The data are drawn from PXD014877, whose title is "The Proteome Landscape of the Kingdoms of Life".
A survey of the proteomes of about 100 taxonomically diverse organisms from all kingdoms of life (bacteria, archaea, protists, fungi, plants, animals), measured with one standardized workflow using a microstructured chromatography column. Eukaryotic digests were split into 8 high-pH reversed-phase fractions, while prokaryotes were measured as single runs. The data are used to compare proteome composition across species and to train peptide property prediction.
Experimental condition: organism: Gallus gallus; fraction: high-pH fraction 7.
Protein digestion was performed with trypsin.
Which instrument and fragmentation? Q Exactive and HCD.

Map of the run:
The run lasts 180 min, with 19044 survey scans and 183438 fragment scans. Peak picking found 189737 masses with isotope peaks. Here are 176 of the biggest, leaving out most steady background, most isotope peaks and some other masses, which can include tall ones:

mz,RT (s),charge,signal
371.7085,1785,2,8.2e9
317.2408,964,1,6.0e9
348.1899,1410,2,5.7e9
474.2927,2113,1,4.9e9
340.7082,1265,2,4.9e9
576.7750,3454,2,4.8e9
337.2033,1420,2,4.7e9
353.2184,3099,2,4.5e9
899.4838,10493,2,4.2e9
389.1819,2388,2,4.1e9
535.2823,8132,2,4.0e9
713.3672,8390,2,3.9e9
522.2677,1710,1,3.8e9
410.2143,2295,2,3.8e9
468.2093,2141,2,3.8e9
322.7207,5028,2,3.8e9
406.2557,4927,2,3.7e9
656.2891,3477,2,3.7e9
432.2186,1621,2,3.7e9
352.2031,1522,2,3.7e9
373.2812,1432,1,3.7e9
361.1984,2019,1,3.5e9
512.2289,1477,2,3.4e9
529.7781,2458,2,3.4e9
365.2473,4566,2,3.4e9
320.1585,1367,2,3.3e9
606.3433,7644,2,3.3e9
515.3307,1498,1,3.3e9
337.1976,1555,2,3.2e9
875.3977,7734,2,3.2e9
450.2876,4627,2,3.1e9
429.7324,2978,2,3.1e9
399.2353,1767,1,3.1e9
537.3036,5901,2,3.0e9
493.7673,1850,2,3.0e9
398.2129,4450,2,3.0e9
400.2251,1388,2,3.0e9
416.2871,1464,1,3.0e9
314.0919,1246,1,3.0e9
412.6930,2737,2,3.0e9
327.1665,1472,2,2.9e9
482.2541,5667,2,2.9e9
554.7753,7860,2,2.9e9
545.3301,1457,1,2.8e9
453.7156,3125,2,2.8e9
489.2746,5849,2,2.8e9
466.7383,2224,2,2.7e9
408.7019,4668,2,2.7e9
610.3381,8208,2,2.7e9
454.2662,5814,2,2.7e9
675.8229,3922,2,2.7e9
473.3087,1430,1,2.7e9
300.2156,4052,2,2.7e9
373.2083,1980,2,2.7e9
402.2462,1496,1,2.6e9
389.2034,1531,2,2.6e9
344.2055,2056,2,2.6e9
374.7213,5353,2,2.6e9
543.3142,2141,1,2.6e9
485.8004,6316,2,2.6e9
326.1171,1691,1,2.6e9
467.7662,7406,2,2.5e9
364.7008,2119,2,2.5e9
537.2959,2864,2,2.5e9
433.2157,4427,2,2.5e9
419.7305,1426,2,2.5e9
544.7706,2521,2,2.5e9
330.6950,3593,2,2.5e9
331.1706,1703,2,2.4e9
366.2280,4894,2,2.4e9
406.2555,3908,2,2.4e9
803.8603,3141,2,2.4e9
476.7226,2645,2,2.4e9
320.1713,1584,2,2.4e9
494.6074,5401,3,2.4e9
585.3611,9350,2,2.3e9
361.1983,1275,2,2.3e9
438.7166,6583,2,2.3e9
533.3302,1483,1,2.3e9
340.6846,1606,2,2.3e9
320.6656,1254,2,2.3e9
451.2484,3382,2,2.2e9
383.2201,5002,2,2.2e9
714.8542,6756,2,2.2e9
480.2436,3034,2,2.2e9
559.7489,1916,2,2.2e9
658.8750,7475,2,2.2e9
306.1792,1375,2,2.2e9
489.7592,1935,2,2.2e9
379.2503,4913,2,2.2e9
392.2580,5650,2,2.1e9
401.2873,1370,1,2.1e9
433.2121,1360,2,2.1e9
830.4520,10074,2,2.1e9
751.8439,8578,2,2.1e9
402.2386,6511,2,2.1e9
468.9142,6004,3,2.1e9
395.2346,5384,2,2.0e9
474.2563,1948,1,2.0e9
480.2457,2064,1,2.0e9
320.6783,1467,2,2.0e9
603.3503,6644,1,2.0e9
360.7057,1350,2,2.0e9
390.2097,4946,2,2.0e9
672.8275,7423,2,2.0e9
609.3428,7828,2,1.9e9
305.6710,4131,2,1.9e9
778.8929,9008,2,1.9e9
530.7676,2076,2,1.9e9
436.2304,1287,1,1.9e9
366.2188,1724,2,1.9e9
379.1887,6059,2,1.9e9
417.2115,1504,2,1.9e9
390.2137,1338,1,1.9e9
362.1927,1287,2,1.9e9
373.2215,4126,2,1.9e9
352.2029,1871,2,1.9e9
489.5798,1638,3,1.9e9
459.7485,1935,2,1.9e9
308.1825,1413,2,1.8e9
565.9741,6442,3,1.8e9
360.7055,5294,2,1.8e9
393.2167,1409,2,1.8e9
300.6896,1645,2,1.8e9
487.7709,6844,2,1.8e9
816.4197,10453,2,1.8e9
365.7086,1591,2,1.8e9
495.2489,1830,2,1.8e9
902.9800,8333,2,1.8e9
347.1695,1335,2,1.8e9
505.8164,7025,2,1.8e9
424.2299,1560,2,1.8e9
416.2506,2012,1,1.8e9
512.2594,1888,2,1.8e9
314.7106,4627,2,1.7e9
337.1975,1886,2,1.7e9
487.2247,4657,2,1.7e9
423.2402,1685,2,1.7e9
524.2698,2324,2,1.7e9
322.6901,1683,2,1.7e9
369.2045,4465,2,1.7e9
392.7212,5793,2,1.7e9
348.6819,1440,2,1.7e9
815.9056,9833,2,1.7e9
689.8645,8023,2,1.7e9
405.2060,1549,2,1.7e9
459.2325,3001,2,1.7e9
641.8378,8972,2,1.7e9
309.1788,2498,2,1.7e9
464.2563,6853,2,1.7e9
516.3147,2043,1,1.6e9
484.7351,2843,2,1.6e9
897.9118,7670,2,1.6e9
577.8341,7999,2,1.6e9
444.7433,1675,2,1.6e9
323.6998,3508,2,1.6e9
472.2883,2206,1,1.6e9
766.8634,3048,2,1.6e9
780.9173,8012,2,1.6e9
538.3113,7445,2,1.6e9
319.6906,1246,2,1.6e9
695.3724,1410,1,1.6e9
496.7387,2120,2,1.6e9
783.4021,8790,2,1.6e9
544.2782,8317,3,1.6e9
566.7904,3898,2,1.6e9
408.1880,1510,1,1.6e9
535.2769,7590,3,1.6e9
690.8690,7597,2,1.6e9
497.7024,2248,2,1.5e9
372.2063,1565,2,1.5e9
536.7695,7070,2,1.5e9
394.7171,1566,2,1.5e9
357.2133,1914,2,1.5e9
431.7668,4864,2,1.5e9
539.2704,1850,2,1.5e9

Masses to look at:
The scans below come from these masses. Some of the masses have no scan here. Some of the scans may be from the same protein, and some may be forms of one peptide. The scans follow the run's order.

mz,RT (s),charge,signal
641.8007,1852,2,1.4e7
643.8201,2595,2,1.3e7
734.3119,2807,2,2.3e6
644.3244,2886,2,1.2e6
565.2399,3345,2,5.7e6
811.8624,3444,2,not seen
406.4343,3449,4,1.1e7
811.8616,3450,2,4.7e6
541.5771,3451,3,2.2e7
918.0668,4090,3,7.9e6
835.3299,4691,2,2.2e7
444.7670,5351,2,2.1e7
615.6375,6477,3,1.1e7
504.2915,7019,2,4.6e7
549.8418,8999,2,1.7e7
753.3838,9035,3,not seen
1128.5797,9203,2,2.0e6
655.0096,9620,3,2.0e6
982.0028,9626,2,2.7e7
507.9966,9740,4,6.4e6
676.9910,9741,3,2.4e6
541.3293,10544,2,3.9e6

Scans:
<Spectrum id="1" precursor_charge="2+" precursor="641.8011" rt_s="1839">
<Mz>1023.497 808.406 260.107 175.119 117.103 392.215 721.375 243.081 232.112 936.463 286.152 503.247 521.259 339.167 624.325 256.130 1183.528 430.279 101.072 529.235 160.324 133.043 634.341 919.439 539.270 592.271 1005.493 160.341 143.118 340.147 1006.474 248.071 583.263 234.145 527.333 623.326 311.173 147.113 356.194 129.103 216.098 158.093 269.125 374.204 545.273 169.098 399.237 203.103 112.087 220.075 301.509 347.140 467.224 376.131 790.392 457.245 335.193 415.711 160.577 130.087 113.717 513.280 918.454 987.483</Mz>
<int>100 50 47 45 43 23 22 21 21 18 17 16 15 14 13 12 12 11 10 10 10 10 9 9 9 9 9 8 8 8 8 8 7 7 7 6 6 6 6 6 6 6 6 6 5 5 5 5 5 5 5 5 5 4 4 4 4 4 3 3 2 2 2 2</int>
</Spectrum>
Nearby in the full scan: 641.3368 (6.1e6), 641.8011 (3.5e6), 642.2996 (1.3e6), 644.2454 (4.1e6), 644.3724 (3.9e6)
Explained peaks: 101.072 immonium Q, 129.103 y1-18, 130.087 y1-17, 133.043 immonium C(cam), 147.113 y1, 216.098 SQ internal, 220.075 C(cam)S-28 internal, 232.112 a2, 234.145 y2, 248.071 C(cam)S internal, 260.107 b2, 335.193 y3, 347.140 b3, 374.204 y4-18, 376.131 C(cam)SQ internal, 392.215 y4, 503.247 y5-18, 521.259 y5, 583.263 y11-18^2, 592.271 y11^2, 634.341 y6, 721.375 y7, 790.392 y8-18, 808.406 y8, 918.454 y9-18, 919.439 y9-17, 936.463 y9, 1005.493 y10-18, 1006.474 y10-17, 1023.497 y10, 1183.528 y11
Hits:
1) VC(cam)SQSSLEGTSK (almost certain)
Protein: A-kinase anchoring protein 13 (AKAP13, A0A8V0ZBV8)

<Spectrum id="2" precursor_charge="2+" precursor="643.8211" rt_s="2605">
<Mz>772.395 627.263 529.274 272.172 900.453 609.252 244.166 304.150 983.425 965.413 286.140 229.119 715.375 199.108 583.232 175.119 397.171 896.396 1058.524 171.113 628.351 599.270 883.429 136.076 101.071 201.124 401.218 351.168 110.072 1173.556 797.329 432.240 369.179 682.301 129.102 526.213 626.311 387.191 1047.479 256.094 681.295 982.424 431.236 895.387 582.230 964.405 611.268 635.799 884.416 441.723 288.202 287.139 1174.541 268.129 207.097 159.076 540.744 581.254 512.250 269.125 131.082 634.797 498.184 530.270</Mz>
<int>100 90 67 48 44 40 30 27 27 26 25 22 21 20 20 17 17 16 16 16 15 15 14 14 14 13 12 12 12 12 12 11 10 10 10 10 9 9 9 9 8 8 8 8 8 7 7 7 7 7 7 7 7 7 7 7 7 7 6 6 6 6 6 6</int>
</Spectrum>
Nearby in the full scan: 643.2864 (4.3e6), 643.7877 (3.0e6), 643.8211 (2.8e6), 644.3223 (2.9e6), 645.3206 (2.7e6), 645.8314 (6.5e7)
Explained peaks: 101.071 immonium Q, 131.082 GT-28 internal, 159.076 GT internal, 175.119 y1, 201.124 a2, 229.119 b2, 268.129 b3-18, 272.172 y2, 286.140 b3, 369.179 b4-18, 387.191 b4, 401.218 y3, 441.723 y8-18^2, 512.250 y4-17, 529.274 y4, 715.375 y6, 772.395 y7, 883.429 y8-17, 900.453 y8, 1058.524 y10, 1173.556 y11
Hits:
1) LDGTQGSVQEPR (almost certain)
Protein: A-kinase anchoring protein 13 (AKAP13, A0A8V0ZBV8)

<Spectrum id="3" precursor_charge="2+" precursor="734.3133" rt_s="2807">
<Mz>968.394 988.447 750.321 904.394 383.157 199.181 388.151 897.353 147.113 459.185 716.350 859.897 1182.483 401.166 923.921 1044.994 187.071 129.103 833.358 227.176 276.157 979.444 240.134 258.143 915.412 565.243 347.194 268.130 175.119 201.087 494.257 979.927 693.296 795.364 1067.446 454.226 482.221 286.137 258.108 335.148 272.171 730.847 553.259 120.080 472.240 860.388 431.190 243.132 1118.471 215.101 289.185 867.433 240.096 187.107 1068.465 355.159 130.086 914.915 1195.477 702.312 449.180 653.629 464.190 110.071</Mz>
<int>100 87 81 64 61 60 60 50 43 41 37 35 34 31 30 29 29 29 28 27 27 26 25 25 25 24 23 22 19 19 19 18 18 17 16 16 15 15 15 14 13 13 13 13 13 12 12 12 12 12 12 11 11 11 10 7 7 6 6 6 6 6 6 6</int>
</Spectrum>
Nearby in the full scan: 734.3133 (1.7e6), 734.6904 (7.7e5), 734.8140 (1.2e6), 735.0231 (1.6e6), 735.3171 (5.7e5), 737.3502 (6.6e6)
Explained peaks: 175.119 y1, 187.071 b2, 258.143 a3, 268.130 b3-18, 286.137 b3, 335.148 y2, 383.157 b4-18, 401.166 b4, 449.180 y7^2, 464.190 y3, 482.221 b5-18, 553.259 b6-18, 565.243 y4, 693.296 y5, 702.312 precursor-64^2, 750.321 y6, 833.358 y7-64, 897.353 y7, 904.394 y8-64, 968.394 y8, 1067.446 y9, 1182.483 y10
Hits:
1) EGVDVAM(ox)GQTEC(cam)R (almost certain)
Protein: A-kinase anchoring protein 13 (AKAP13, A0A8V0ZBV8)

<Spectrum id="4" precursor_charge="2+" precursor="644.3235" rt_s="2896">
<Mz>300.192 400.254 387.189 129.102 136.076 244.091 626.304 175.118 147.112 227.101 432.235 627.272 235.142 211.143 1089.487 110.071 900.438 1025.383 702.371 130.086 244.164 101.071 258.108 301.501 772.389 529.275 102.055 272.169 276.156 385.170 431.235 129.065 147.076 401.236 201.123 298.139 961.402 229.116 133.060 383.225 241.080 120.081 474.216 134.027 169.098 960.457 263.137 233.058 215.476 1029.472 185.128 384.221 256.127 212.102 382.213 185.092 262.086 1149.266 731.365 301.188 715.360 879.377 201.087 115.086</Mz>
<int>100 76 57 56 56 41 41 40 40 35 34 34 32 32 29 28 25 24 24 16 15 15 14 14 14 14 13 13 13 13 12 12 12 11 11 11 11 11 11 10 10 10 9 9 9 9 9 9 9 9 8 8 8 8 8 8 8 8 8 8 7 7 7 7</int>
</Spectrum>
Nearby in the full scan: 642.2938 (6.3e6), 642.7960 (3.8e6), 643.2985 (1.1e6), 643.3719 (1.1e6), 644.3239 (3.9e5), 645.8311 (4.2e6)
Explained peaks: 101.071 immonium Q, 102.055 immonium E, 175.118 y1, 201.123 a2, 229.116 b2, 272.169 y2, 387.189 b4, 529.275 y4, 715.360 y6, 772.389 y7, 900.438 y8
Hits:
1) LDGTQGSVQEPR with an M+1 precursor (almost certain)
Protein: A-kinase anchoring protein 13 (AKAP13, A0A8V0ZBV8)

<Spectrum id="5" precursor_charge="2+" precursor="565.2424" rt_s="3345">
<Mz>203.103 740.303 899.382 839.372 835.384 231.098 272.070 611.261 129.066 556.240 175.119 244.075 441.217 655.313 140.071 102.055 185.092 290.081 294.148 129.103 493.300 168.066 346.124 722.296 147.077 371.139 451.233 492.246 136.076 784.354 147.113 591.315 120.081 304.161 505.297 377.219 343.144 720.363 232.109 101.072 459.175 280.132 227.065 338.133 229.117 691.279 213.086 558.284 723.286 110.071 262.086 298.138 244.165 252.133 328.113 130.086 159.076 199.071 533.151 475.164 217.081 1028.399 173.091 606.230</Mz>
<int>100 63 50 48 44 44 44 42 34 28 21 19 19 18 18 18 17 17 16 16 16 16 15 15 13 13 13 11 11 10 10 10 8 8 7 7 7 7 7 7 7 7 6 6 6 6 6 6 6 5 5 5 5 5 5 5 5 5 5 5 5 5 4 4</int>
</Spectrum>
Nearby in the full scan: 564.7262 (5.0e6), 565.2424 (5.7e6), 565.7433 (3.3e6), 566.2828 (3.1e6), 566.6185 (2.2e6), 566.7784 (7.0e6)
Explained peaks: 102.055 immonium E, 120.081 immonium F, 129.103 y1-18, 130.086 y1-17, 147.113 y1, 203.103 a2, 213.086 b2-18, 231.098 b2, 294.148 y2, 328.113 b3-18, 346.124 b3, 377.219 y3-64, 441.217 y3, 459.175 DEVD internal, 475.164 b4, 492.246 y4-64, 556.240 y4, 591.315 y5-64, 655.313 y5, 784.354 y6, 835.384 y7-64, 899.382 y7
Hits:
1) TEDEVDFM(ox)K (highly likely)
Protein: A-kinase anchoring protein 13 (AKAP13, A0A8V0ZBV8)

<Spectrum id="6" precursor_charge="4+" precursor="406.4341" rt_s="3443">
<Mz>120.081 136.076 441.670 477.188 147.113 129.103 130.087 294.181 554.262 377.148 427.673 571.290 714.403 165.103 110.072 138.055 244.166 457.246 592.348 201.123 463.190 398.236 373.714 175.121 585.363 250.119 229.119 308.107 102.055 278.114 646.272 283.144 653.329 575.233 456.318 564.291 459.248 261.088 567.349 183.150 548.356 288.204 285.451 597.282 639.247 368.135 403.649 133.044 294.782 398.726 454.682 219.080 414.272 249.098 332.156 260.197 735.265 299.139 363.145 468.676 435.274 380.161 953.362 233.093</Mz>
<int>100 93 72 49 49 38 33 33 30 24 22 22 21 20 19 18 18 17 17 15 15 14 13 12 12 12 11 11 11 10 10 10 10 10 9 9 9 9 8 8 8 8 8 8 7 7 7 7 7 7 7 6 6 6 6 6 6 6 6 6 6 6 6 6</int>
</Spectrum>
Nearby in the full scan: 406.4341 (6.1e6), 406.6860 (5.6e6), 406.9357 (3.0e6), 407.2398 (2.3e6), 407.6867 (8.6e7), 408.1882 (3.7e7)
Explained peaks: 102.055 immonium E, 110.072 immonium H, 120.081 immonium F, 129.103 y1-18, 130.087 y1-17, 133.044 immonium C(cam), 136.076 immonium Y, 147.113 y1, 250.119 NY-28 internal, 278.114 NY internal, 294.181 y2, 294.782 b7^3, 308.107 b2, 377.148 b6^2, 441.670 b7^2, 457.246 y3, 468.676 b8-17^2, 477.188 b8^2, 554.262 y4-17, 571.290 y4, 575.233 b10-17^2, 639.247 b5, 653.329 y5-17, 953.362 b8
Hits:
1) FC(cam)GHHNEAVNYFK (almost certain)
Protein: A-kinase anchoring protein 13 (AKAP13, A0A8V0ZBV8)

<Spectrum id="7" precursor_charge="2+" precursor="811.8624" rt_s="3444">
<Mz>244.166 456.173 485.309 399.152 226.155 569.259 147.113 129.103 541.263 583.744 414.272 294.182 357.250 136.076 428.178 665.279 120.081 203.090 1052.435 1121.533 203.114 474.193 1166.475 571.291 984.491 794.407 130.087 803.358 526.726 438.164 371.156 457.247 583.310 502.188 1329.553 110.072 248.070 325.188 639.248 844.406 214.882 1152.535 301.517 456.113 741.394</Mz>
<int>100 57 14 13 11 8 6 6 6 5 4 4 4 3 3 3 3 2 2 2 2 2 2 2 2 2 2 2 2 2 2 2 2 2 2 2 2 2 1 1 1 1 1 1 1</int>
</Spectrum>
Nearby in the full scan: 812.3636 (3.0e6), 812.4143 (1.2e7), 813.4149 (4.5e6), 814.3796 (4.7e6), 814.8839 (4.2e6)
Same neutral mass as scan 6, in a different charge state and at about the same time. Shared peaks include scan 6's b5, y1, y2, y3 and y4.
Explained peaks: 110.072 immonium H, 120.081 immonium F, 129.103 y1-18, 130.087 y1-17, 136.076 immonium Y, 147.113 y1, 294.182 y2, 457.247 y3, 474.193 a4, 502.188 b4, 526.726 b9^2, 571.291 y4, 583.744 b10^2, 639.248 b5, 665.279 b11^2, 741.394 y6, 803.358 precursor-17^2, 984.491 y8, 1052.435 b9, 1121.533 y9, 1166.475 b10, 1329.553 b11
Hits:
1) FC(cam)GHHNEAVNYFK (almost certain)
Protein: A-kinase anchoring protein 13 (AKAP13, A0A8V0ZBV8)

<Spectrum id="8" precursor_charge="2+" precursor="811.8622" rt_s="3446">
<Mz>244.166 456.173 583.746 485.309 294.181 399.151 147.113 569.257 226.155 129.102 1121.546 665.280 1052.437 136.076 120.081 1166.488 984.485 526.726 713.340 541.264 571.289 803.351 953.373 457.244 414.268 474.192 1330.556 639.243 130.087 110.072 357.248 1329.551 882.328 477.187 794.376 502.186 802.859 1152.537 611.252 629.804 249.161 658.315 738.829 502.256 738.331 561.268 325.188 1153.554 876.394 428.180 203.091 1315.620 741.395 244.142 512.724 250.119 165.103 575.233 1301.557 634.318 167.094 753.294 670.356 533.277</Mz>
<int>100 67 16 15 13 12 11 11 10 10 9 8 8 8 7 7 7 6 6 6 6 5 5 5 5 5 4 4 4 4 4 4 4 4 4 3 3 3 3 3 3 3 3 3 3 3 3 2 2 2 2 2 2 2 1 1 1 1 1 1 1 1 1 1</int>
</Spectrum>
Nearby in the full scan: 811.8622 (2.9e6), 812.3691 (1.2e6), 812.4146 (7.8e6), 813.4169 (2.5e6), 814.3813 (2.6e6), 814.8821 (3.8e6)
The same precursor as scan 7 and at about the same time. Shared peaks include that scan's b11^2, y1, y2, y3, y4, y6, y8 and y9.
Explained peaks: 110.072 immonium H, 120.081 immonium F, 129.102 y1-18, 130.087 y1-17, 136.076 immonium Y, 147.113 y1, 294.181 y2, 457.244 y3, 474.192 a4, 477.187 b8^2, 502.186 b4, 526.726 b9^2, 561.268 y9^2, 571.289 y4, 575.233 b10-17^2, 583.746 b10^2, 611.252 a5, 629.804 y10^2, 639.243 b5, 658.315 y11^2, 665.280 b11^2, 670.356 y5, 738.331 y12^2, 738.829 y12^2 M+1, 741.395 y6, 753.294 b6, 802.859 precursor-18^2, 803.351 precursor-17^2, 882.328 b7, 953.373 b8, 984.485 y8, 1052.437 b9, 1121.546 y9, 1166.488 b10, 1301.557 a11, 1315.620 y11, 1329.551 b11, 1330.556 b11 M+1
Hits:
1) FC(cam)GHHNEAVNYFK (almost certain)
Protein: A-kinase anchoring protein 13 (AKAP13, A0A8V0ZBV8)

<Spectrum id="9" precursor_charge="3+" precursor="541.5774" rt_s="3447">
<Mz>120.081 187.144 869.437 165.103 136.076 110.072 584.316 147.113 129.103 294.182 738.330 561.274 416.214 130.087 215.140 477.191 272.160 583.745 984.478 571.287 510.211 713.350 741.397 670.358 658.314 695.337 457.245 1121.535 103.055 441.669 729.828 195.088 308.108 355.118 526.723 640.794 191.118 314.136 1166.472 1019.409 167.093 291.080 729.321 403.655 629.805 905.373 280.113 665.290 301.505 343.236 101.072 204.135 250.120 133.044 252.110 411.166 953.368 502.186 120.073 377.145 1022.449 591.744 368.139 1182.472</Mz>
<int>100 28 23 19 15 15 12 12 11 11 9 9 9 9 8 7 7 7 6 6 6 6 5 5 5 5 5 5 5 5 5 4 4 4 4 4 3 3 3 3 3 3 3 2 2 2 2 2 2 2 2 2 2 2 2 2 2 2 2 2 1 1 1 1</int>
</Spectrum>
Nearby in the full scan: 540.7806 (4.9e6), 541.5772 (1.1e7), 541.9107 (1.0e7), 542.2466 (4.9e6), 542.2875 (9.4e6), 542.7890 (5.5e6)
The same neutral mass as scan 7, at another charge and at about the same time. The peaks in common include that scan's b10^2, y1, y2, y3, y4, y6, y8 and y9.
Explained peaks: 110.072 immonium H, 120.081 immonium F, 129.103 y1-18, 130.087 y1-17, 133.044 immonium C(cam), 136.076 immonium Y, 147.113 y1, 167.093 GH-28 internal, 195.088 GH internal, 252.110 HN internal, 280.113 a2, 294.182 y2, 308.108 b2, 355.118 C(cam)GH internal, 368.139 b6-18^2, 377.145 b6^2, 441.669 b7^2, 457.245 y3, 477.191 b8^2, 502.186 b4, 526.723 b9^2, 561.274 y9^2, 571.287 y4, 583.745 b10^2, 629.805 y10^2, 658.314 y11^2, 670.358 y5, 729.321 y12-18^2, 738.330 y12^2, 741.397 y6, 953.368 b8, 984.478 y8, 1121.535 y9, 1166.472 b10
Hits:
1) FC(cam)GHHNEAVNYFK (almost certain)
Protein: A-kinase anchoring protein 13 (AKAP13, A0A8V0ZBV8)

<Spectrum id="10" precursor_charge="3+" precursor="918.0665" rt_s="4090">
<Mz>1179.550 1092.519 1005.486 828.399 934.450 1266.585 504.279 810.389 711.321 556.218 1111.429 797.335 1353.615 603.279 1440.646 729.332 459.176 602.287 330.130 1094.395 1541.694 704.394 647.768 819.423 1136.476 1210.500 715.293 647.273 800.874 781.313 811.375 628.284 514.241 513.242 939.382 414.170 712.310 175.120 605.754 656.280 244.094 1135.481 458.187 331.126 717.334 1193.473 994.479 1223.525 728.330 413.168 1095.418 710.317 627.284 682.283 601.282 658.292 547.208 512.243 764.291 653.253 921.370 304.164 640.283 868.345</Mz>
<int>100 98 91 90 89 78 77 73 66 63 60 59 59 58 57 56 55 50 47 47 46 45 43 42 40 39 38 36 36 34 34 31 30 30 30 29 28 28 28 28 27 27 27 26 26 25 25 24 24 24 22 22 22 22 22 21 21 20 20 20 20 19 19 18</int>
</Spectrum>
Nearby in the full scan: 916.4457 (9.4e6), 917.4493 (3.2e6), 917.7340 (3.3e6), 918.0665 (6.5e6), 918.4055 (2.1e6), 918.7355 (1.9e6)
Explained peaks: 175.120 y1, 244.094 AGD internal, 304.164 y2, 331.126 SAGD internal, 504.279 y4, 547.208 b10-18^2, 556.218 b10^2, 605.754 b11^2, 647.273 b12-18^2, 647.768 b12-17^2, 653.253 b5, 656.280 b12^2, 704.394 y6, 712.310 y14-17^2, 764.291 b6-17, 781.313 b6, 819.423 y7, 868.345 b7, 921.370 b8-18, 934.450 y8, 939.382 b8, 1005.486 y9, 1092.519 y10, 1094.395 b10-17, 1111.429 b10, 1179.550 y11, 1193.473 b11-17, 1210.500 b11, 1266.585 y12, 1353.615 y13, 1440.646 y14, 1541.694 y15
Hits:
1) QHEEEQSAGDVTSSSSSADDTVSLER with an M+1 precursor (almost certain)
Protein: A-kinase anchoring protein 13 (AKAP13, A0A8V0ZBV8)

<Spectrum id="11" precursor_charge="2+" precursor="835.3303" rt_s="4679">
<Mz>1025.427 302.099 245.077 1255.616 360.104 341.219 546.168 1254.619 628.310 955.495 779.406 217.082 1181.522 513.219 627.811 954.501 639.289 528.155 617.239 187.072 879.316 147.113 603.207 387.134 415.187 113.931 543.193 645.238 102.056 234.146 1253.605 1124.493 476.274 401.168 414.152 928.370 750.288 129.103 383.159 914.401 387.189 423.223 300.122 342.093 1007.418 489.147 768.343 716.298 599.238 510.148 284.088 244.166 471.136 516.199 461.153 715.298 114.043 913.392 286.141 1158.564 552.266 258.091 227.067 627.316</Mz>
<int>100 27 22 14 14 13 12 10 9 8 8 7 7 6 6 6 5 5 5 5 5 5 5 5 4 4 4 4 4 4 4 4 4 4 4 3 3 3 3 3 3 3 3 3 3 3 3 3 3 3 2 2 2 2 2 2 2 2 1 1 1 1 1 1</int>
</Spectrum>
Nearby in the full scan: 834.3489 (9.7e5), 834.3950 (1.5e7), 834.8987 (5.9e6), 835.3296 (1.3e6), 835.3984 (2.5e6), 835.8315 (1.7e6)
Explained peaks: 102.056 immonium E, 129.103 y1-18, 147.113 y1, 187.072 EG internal, 217.082 a2, 227.067 b2-18, 245.077 b2, 258.091 PC(cam) internal, 284.088 DEG-18 internal, 286.141 EGV internal, 302.099 DEG internal, 342.093 b3-18, 360.104 b3, 387.134 PC(cam)E internal, 401.168 DEGV internal, 423.223 y3, 461.153 a4, 471.136 b4-18, 489.147 b4, 513.219 y8^2, 528.155 b5-18, 546.168 b5, 552.266 y4, 603.207 PC(cam)ESE internal, 617.239 a6, 645.238 b6, 768.343 y6, 928.370 y7, 1007.418 y8-18, 1025.427 y8, 1124.493 y9, 1181.522 y10
Hits:
1) DEDEGVPC(cam)ESEFEK (almost certain)
Protein: A-kinase anchoring protein 13 (AKAP13, A0A8V0ZBV8)

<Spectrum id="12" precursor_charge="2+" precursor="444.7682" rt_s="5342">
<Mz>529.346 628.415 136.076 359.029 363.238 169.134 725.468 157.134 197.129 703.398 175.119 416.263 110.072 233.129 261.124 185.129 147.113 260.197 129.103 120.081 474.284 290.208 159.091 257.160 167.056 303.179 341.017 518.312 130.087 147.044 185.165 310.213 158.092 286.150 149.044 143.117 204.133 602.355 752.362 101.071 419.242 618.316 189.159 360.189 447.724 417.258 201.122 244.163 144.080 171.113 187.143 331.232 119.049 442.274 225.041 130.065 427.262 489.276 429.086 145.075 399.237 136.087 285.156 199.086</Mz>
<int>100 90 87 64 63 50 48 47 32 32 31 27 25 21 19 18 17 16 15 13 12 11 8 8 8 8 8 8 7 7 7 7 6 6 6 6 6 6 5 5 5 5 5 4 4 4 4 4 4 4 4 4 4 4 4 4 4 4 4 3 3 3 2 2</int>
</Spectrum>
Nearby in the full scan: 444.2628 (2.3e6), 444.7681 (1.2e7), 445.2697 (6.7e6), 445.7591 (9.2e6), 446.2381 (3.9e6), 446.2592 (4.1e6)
Explained peaks: 101.071 immonium Q, 136.076 immonium Y, 158.092 y1-17, 169.134 PV-28 internal, 175.119 y1, 197.129 PV internal, 233.129 a2, 261.124 b2, 286.150 y2-17, 303.179 y2, 310.213 PVL internal, 360.189 b3, 363.238 y6^2, 399.237 y3-17, 416.263 y3, 529.346 y4, 628.415 y5, 725.468 y6
Hits:
1) YPVLLQR (almost certain)
Protein: A-kinase anchoring protein 13 (AKAP13, A0A8V0ZBV8)

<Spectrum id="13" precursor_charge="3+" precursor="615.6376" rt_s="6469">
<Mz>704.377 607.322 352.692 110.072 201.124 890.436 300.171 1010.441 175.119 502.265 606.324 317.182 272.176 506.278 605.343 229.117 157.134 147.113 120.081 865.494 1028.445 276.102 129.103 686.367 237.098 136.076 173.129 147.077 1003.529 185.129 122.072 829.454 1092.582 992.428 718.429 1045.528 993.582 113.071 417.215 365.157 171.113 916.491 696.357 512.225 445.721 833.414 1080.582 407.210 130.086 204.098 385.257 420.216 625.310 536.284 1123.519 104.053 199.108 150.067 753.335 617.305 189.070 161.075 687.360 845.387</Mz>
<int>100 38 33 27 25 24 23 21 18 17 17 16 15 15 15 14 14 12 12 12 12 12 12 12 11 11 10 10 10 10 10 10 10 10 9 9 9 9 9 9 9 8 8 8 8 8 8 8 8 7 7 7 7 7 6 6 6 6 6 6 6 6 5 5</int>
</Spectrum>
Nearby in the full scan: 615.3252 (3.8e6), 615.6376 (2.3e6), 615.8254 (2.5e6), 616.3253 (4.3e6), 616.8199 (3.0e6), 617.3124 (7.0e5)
Explained peaks: 104.053 immonium M, 110.072 immonium H, 161.075 a2, 175.119 y1, 189.070 b2, 352.692 y6^2, 407.210 y3, 506.278 y4, 607.322 y5, 686.367 y6-18, 687.360 y6-17, 704.377 y6, 753.335 b7, 1010.441 b10-18, 1028.445 b10, 1092.582 y10, 1123.519 b11-18
Hits:
1) GMLQAHDTSSLPTVTMR (almost certain)
Protein: A-kinase anchoring protein 13 (AKAP13, A0A8V0ZBV8)

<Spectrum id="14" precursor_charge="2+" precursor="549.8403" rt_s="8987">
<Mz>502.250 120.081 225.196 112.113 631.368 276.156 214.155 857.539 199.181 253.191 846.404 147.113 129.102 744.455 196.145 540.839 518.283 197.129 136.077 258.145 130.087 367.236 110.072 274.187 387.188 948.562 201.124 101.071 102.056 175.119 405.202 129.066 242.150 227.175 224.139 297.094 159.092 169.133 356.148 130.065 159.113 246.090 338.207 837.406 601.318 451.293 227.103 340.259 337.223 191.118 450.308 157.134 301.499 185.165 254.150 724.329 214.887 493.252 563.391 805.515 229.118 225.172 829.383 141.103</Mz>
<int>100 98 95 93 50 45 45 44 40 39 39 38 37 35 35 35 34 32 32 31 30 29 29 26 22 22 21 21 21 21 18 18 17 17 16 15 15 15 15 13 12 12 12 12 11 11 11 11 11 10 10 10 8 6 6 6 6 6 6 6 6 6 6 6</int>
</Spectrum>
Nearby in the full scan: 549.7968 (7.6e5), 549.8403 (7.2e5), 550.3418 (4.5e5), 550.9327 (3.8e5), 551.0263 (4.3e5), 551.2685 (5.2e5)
Explained peaks: 101.071 a1, 102.056 immonium E, 129.102 y1-18, 130.087 y1-17, 147.113 y1, 214.155 a2, 224.139 b2-18, 242.150 b2, 258.145 y2-18, 276.156 y2, 337.223 b3-18, 338.207 b3-17, 340.259 ILL internal, 387.188 y3-18, 405.202 y3, 450.308 b4-18, 451.293 b4-17, 518.283 y4, 540.839 precursor-18^2, 563.391 b5-18, 631.368 y5, 744.455 y6, 805.515 b7-18, 857.539 y7
Hits:
1) QILLLLEEK (almost certain)
Protein: A-kinase anchoring protein 13 (AKAP13, A0A8V0ZBV8)

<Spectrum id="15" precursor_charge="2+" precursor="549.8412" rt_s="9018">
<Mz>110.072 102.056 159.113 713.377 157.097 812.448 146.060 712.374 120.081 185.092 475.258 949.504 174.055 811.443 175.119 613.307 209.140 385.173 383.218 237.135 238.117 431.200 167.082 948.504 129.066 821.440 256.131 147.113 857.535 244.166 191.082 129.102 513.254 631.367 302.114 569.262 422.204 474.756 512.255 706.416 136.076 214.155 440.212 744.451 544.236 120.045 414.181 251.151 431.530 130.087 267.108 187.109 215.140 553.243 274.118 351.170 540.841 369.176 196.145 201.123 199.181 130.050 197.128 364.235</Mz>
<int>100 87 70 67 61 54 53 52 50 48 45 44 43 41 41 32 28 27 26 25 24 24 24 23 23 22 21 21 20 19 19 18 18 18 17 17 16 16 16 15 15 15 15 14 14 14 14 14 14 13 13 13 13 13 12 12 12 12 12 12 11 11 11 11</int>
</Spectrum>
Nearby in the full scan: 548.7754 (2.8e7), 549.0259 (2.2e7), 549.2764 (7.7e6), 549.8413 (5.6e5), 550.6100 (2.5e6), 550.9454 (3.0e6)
Same precursor as scan 14. The peaks in common include scan 14's y1, y5, y6 and y7.
Explained peaks: 102.056 immonium E, 129.102 y1-18, 130.087 y1-17, 147.113 y1, 214.155 a2, 540.841 precursor-18^2, 631.367 y5, 744.451 y6, 857.535 y7
Hits:
1) QILLLLEEK (highly likely)
2) QILIRDGKR (less likely)
More than one sequence is compatible with the scan.
Protein: A-kinase anchoring protein 13 (AKAP13, A0A8V0ZBV8)

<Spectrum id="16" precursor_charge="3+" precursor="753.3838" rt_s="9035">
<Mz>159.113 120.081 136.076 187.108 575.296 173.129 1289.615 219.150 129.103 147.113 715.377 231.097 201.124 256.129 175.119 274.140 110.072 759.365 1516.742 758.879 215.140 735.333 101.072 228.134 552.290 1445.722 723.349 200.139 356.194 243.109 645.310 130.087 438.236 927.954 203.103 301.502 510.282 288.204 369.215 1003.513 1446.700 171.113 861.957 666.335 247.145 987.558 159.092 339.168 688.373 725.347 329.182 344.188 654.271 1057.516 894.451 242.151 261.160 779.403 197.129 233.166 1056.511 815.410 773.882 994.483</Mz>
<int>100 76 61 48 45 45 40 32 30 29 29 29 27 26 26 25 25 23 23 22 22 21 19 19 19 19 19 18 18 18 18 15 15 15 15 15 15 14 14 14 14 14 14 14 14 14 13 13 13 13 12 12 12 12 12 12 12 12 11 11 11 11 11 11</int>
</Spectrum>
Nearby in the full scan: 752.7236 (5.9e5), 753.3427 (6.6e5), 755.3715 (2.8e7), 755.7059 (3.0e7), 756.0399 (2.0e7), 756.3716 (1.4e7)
Explained peaks: 101.072 immonium Q, 110.072 immonium H, 129.103 y1-18, 130.087 y1-17, 147.113 y1, 159.092 immonium W, 159.113 a2, 173.129 SI-28 internal, 187.108 b2, 200.139 NI-28 internal, 201.124 SI internal, 228.134 NI internal, 242.151 IQ internal, 243.109 QN internal, 256.129 b3-18, 274.140 b3, 329.182 SIQ internal, 356.194 IQN internal, 369.215 b4-18, 438.236 y3, 575.296 y4, 645.310 y11^2, 688.373 y5, 723.349 y13^2, 758.879 y14^2, 815.410 y15^2, 927.954 y17-17^2, 1003.513 y8, 1056.511 b20^2, 1289.615 y11, 1445.722 y13, 1516.742 y14
Hits:
1) SVSIQNIAGVGNDDSLIHTW(kyn)K (highly likely)
Protein: A-kinase anchoring protein 13 (AKAP13, A0A8V0ZBV8)

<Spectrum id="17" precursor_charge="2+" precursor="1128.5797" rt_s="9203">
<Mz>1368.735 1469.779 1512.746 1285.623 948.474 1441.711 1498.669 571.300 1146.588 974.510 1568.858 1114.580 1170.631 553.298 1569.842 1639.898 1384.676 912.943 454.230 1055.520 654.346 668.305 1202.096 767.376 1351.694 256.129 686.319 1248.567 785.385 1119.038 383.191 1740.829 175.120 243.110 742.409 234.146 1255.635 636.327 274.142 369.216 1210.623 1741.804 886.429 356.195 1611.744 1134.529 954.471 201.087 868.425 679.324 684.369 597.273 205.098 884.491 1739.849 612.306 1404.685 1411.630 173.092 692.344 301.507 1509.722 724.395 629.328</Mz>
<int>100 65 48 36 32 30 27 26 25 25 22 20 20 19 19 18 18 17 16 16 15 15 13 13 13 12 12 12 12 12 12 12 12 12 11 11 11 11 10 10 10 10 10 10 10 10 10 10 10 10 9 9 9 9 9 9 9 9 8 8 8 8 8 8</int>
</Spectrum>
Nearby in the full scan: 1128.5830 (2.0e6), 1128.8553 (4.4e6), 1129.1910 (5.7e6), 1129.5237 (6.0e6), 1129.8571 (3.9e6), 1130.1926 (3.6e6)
Explained peaks: 256.129 b3-18, 274.142 b3, 356.195 IQN internal, 369.216 b4-18, 553.298 y4-18, 571.300 y4, 612.306 b6-17, 629.328 b6, 724.395 b7-18, 742.409 b7, 884.491 y7, 1255.635 b13, 1285.623 y11, 1384.676 y12, 1441.711 y13, 1512.746 y14, 1739.849 y16
Hits:
1) SVSIQNIAGVGNDDSLIHTWK with an M+2 precursor (almost certain)
Protein: A-kinase anchoring protein 13 (AKAP13, A0A8V0ZBV8)

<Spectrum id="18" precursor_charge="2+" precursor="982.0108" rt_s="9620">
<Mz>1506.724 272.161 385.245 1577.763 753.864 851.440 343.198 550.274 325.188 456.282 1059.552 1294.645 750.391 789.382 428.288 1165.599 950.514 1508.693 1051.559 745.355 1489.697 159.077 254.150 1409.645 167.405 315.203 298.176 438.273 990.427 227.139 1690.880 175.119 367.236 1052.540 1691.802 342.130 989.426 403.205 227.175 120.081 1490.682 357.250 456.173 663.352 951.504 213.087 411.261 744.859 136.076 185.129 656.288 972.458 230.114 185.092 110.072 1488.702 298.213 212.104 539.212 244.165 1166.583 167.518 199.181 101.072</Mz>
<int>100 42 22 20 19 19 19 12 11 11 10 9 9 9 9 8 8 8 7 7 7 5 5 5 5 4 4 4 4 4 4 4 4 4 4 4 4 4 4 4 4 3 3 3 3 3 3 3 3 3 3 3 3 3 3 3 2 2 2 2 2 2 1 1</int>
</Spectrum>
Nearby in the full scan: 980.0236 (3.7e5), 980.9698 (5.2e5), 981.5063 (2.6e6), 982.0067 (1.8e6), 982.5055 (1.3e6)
Explained peaks: 120.081 immonium F, 159.077 b2, 175.119 y1, 185.092 PD-28 internal, 185.129 AI internal, 199.181 IL-28 internal, 213.087 PD internal, 227.175 IL internal, 244.165 a3, 254.150 b3-18, 272.161 b3, 298.213 AIL internal, 342.130 PDE internal, 357.250 a4, 367.236 b4-18, 385.245 b4, 403.205 y3, 428.288 a5, 438.273 b5-18, 456.173 PDEN internal, 456.282 b5, 550.274 y4, 656.288 PDENTV internal, 663.352 y5, 744.859 y13-18^2, 745.355 y13-17^2, 750.391 y6, 753.864 y13^2, 789.382 y14^2, 851.440 y7, 950.514 y8, 1051.559 y9, 1165.599 y10, 1294.645 y11, 1488.702 y13-18, 1489.697 y13-17, 1506.724 y13, 1577.763 y14
Hits:
1) SAILAPDENTVTSIFNNR with an M+1 precursor (highly likely)
Protein: A-kinase anchoring protein 13 (AKAP13, A0A8V0ZBV8)

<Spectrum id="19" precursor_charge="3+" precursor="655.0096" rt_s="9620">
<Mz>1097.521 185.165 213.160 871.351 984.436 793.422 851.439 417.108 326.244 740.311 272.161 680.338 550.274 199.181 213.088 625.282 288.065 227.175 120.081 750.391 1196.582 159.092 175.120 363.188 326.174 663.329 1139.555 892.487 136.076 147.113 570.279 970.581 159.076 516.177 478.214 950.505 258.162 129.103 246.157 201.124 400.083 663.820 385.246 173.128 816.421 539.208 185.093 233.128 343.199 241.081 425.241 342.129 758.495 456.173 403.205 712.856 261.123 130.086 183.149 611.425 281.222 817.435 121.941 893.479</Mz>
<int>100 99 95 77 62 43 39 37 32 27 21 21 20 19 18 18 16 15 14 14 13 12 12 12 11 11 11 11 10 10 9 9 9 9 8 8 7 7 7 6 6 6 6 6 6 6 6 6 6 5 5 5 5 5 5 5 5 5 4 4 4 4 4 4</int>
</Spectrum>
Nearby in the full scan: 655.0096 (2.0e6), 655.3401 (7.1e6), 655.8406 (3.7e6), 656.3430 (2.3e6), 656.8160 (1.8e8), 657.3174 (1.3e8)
Explained peaks: 120.081 immonium F, 159.076 b2, 175.120 y1, 272.161 b3, 385.246 b4, 403.205 y3, 550.274 y4, 750.391 y6, 851.439 y7, 950.505 y8
Hits:
1) SAILAPDENTVTSIFNNR with an M+1 precursor (highly likely)
Protein: A-kinase anchoring protein 13 (AKAP13, A0A8V0ZBV8)

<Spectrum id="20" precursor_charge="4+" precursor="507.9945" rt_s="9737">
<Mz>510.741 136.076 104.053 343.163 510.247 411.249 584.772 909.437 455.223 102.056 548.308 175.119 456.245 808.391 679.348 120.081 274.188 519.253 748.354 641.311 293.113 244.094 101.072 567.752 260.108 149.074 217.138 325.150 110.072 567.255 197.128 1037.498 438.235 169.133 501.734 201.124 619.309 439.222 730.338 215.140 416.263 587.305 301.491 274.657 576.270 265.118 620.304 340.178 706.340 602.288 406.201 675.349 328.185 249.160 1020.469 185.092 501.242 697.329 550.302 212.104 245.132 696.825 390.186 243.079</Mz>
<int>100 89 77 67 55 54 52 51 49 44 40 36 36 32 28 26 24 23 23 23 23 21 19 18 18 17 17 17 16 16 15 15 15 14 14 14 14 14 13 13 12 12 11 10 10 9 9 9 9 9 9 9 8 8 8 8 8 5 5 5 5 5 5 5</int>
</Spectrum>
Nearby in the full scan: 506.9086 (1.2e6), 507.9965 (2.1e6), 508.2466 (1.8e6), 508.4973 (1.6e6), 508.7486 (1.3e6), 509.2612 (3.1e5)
Explained peaks: 101.072 a1, 102.056 immonium E, 104.053 immonium M, 110.072 immonium H, 136.076 immonium Y, 175.119 y1, 217.138 LM-28 internal, 244.094 b2, 245.132 LM internal, 260.108 MQ internal, 265.118 YE-28 internal, 274.188 y2, 274.657 y4^2, 293.113 YE internal, 325.150 b3-18, 328.185 DVI internal, 340.178 y5^2, 343.163 b3, 390.186 y9^3, 406.201 IYE internal, 411.249 y3, 438.235 b4-18, 439.222 b4-17, 455.223 y7^2, 456.245 b4, 510.247 y8-18^2, 510.741 y8-17^2, 519.253 y8^2, 548.308 y4, 584.772 y9^2, 602.288 b5-17, 619.309 b5, 641.311 y10^2, 679.348 y5, 696.825 y11-18^2, 697.329 y11-17^2, 730.338 b6-18, 748.354 b6, 808.391 y6, 909.437 y7, 1020.469 y8-17, 1037.498 y8
Hits:
1) QDVIYELMQTEMHHVR (almost certain)
Protein: A-kinase anchoring protein 13 (AKAP13, A0A8V0ZBV8)

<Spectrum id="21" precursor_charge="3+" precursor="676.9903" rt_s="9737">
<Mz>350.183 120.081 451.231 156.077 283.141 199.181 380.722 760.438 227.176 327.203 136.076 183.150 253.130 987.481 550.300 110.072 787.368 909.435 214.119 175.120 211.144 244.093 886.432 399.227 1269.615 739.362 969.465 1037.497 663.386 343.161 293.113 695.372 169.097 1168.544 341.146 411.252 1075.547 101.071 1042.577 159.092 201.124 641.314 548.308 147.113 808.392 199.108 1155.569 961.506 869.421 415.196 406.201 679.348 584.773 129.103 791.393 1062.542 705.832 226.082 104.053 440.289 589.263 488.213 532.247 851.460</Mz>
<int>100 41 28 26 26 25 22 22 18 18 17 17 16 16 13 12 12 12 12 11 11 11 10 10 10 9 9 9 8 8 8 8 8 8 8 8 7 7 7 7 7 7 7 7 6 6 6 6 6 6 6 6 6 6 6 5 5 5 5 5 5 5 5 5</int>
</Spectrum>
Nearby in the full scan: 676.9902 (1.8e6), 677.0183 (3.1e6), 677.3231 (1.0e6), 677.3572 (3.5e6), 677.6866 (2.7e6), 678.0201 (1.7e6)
The same neutral mass as scan 20, in a different charge state and at about the same time. The peaks in common include that scan's y3, y4, y5, y6, y7, y8, y9^2 and y10^2.
Explained peaks: 101.071 a1, 104.053 immonium M, 110.072 immonium H, 136.076 immonium Y, 175.120 y1, 226.082 b2-18, 244.093 b2, 343.161 b3, 406.201 IYE internal, 411.252 y3, 548.308 y4, 584.773 y9^2, 641.314 y10^2, 679.348 y5, 705.832 y11^2, 787.368 y12^2, 808.392 y6, 909.435 y7, 1037.497 y8, 1168.544 y9
Hits:
1) QDVIYELMQTEMHHVR (almost certain)
Protein: A-kinase anchoring protein 13 (AKAP13, A0A8V0ZBV8)

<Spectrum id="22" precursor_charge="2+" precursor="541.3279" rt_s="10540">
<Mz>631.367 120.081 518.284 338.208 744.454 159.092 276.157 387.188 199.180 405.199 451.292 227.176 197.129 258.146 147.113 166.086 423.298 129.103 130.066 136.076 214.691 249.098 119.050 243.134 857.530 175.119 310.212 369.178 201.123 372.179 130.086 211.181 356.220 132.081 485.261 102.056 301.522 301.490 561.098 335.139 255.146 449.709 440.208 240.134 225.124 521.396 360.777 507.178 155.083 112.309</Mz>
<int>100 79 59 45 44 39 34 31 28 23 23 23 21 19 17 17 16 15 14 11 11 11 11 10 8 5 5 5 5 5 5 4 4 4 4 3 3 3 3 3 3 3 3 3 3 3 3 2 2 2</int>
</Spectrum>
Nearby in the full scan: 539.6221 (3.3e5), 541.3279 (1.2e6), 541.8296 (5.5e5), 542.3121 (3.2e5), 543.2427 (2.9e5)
Against scan 14, the neutral mass is about 17.02 Da lighter. Recurring here: that scan's y1, y2, y3, y4, y5, y6 and y7. Shifted by that mass: that scan's b2 to 225.124.
Explained peaks: 102.056 immonium E, 129.103 y1-18, 130.086 y1-17, 147.113 y1, 197.129 a2, 199.180 IL-28 internal, 225.124 b2, 227.176 IL internal, 243.134 LE internal, 258.146 y2-18, 276.157 y2, 310.212 a3, 338.208 b3, 356.220 LLE internal, 372.179 LEE internal, 387.188 y3-18, 405.199 y3, 423.298 a4, 451.292 b4, 485.261 LLEE internal, 518.284 y4, 631.367 y5, 744.454 y6, 857.530 y7
Hits:
1) (pyro)-QILLLLEEK (almost certain)
Protein: A-kinase anchoring protein 13 (AKAP13, A0A8V0ZBV8)

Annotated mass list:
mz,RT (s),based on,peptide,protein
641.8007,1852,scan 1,VC(cam)SQSSLEGTSK,AKAP13
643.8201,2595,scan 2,LDGTQGSVQEPR,AKAP13
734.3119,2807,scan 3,EGVDVAM(ox)GQTEC(cam)R,AKAP13
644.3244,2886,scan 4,LDGTQGSVQEPR with an M+1 precursor,AKAP13
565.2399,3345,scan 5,TEDEVDFM(ox)K,AKAP13
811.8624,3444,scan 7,FC(cam)GHHNEAVNYFK,AKAP13
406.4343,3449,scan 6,FC(cam)GHHNEAVNYFK,AKAP13
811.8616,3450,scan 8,FC(cam)GHHNEAVNYFK,AKAP13
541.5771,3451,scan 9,FC(cam)GHHNEAVNYFK,AKAP13
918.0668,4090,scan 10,QHEEEQSAGDVTSSSSSADDTVSLER with an M+1 precursor,AKAP13
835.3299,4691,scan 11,DEDEGVPC(cam)ESEFEK,AKAP13
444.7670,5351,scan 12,YPVLLQR,AKAP13
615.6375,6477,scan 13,GMLQAHDTSSLPTVTMR,AKAP13
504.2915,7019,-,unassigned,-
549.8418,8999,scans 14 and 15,QILLLLEEK,AKAP13
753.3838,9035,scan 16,SVSIQNIAGVGNDDSLIHTW(kyn)K,AKAP13
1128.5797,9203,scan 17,SVSIQNIAGVGNDDSLIHTWK with an M+2 precursor,AKAP13
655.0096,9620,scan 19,SAILAPDENTVTSIFNNR with an M+1 precursor,AKAP13
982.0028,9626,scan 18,SAILAPDENTVTSIFNNR with an M+1 precursor,AKAP13
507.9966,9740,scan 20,QDVIYELMQTEMHHVR,AKAP13
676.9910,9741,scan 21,QDVIYELMQTEMHHVR,AKAP13
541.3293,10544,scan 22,(pyro)-QILLLLEEK,AKAP13

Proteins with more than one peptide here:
- Scans 1, 2, 3, 4, 5, 6, 7, 8, 9, 10, 11, 12, 13, 14, 15, 16, 17, 18, 19, 20, 21 and 22: 13 peptides of A-kinase anchoring protein 13 (AKAP13, A0A8V0ZBV8). These scans cover residues 485-497, 773-784, 1233-1241, 1326-1351, 1719-1735, 1747-1764, 1775-1795, 1865-1880, 1969-1981, 2022-2028, 2207-2220, 2240-2248 and 2563-2574 of its 2672 residues.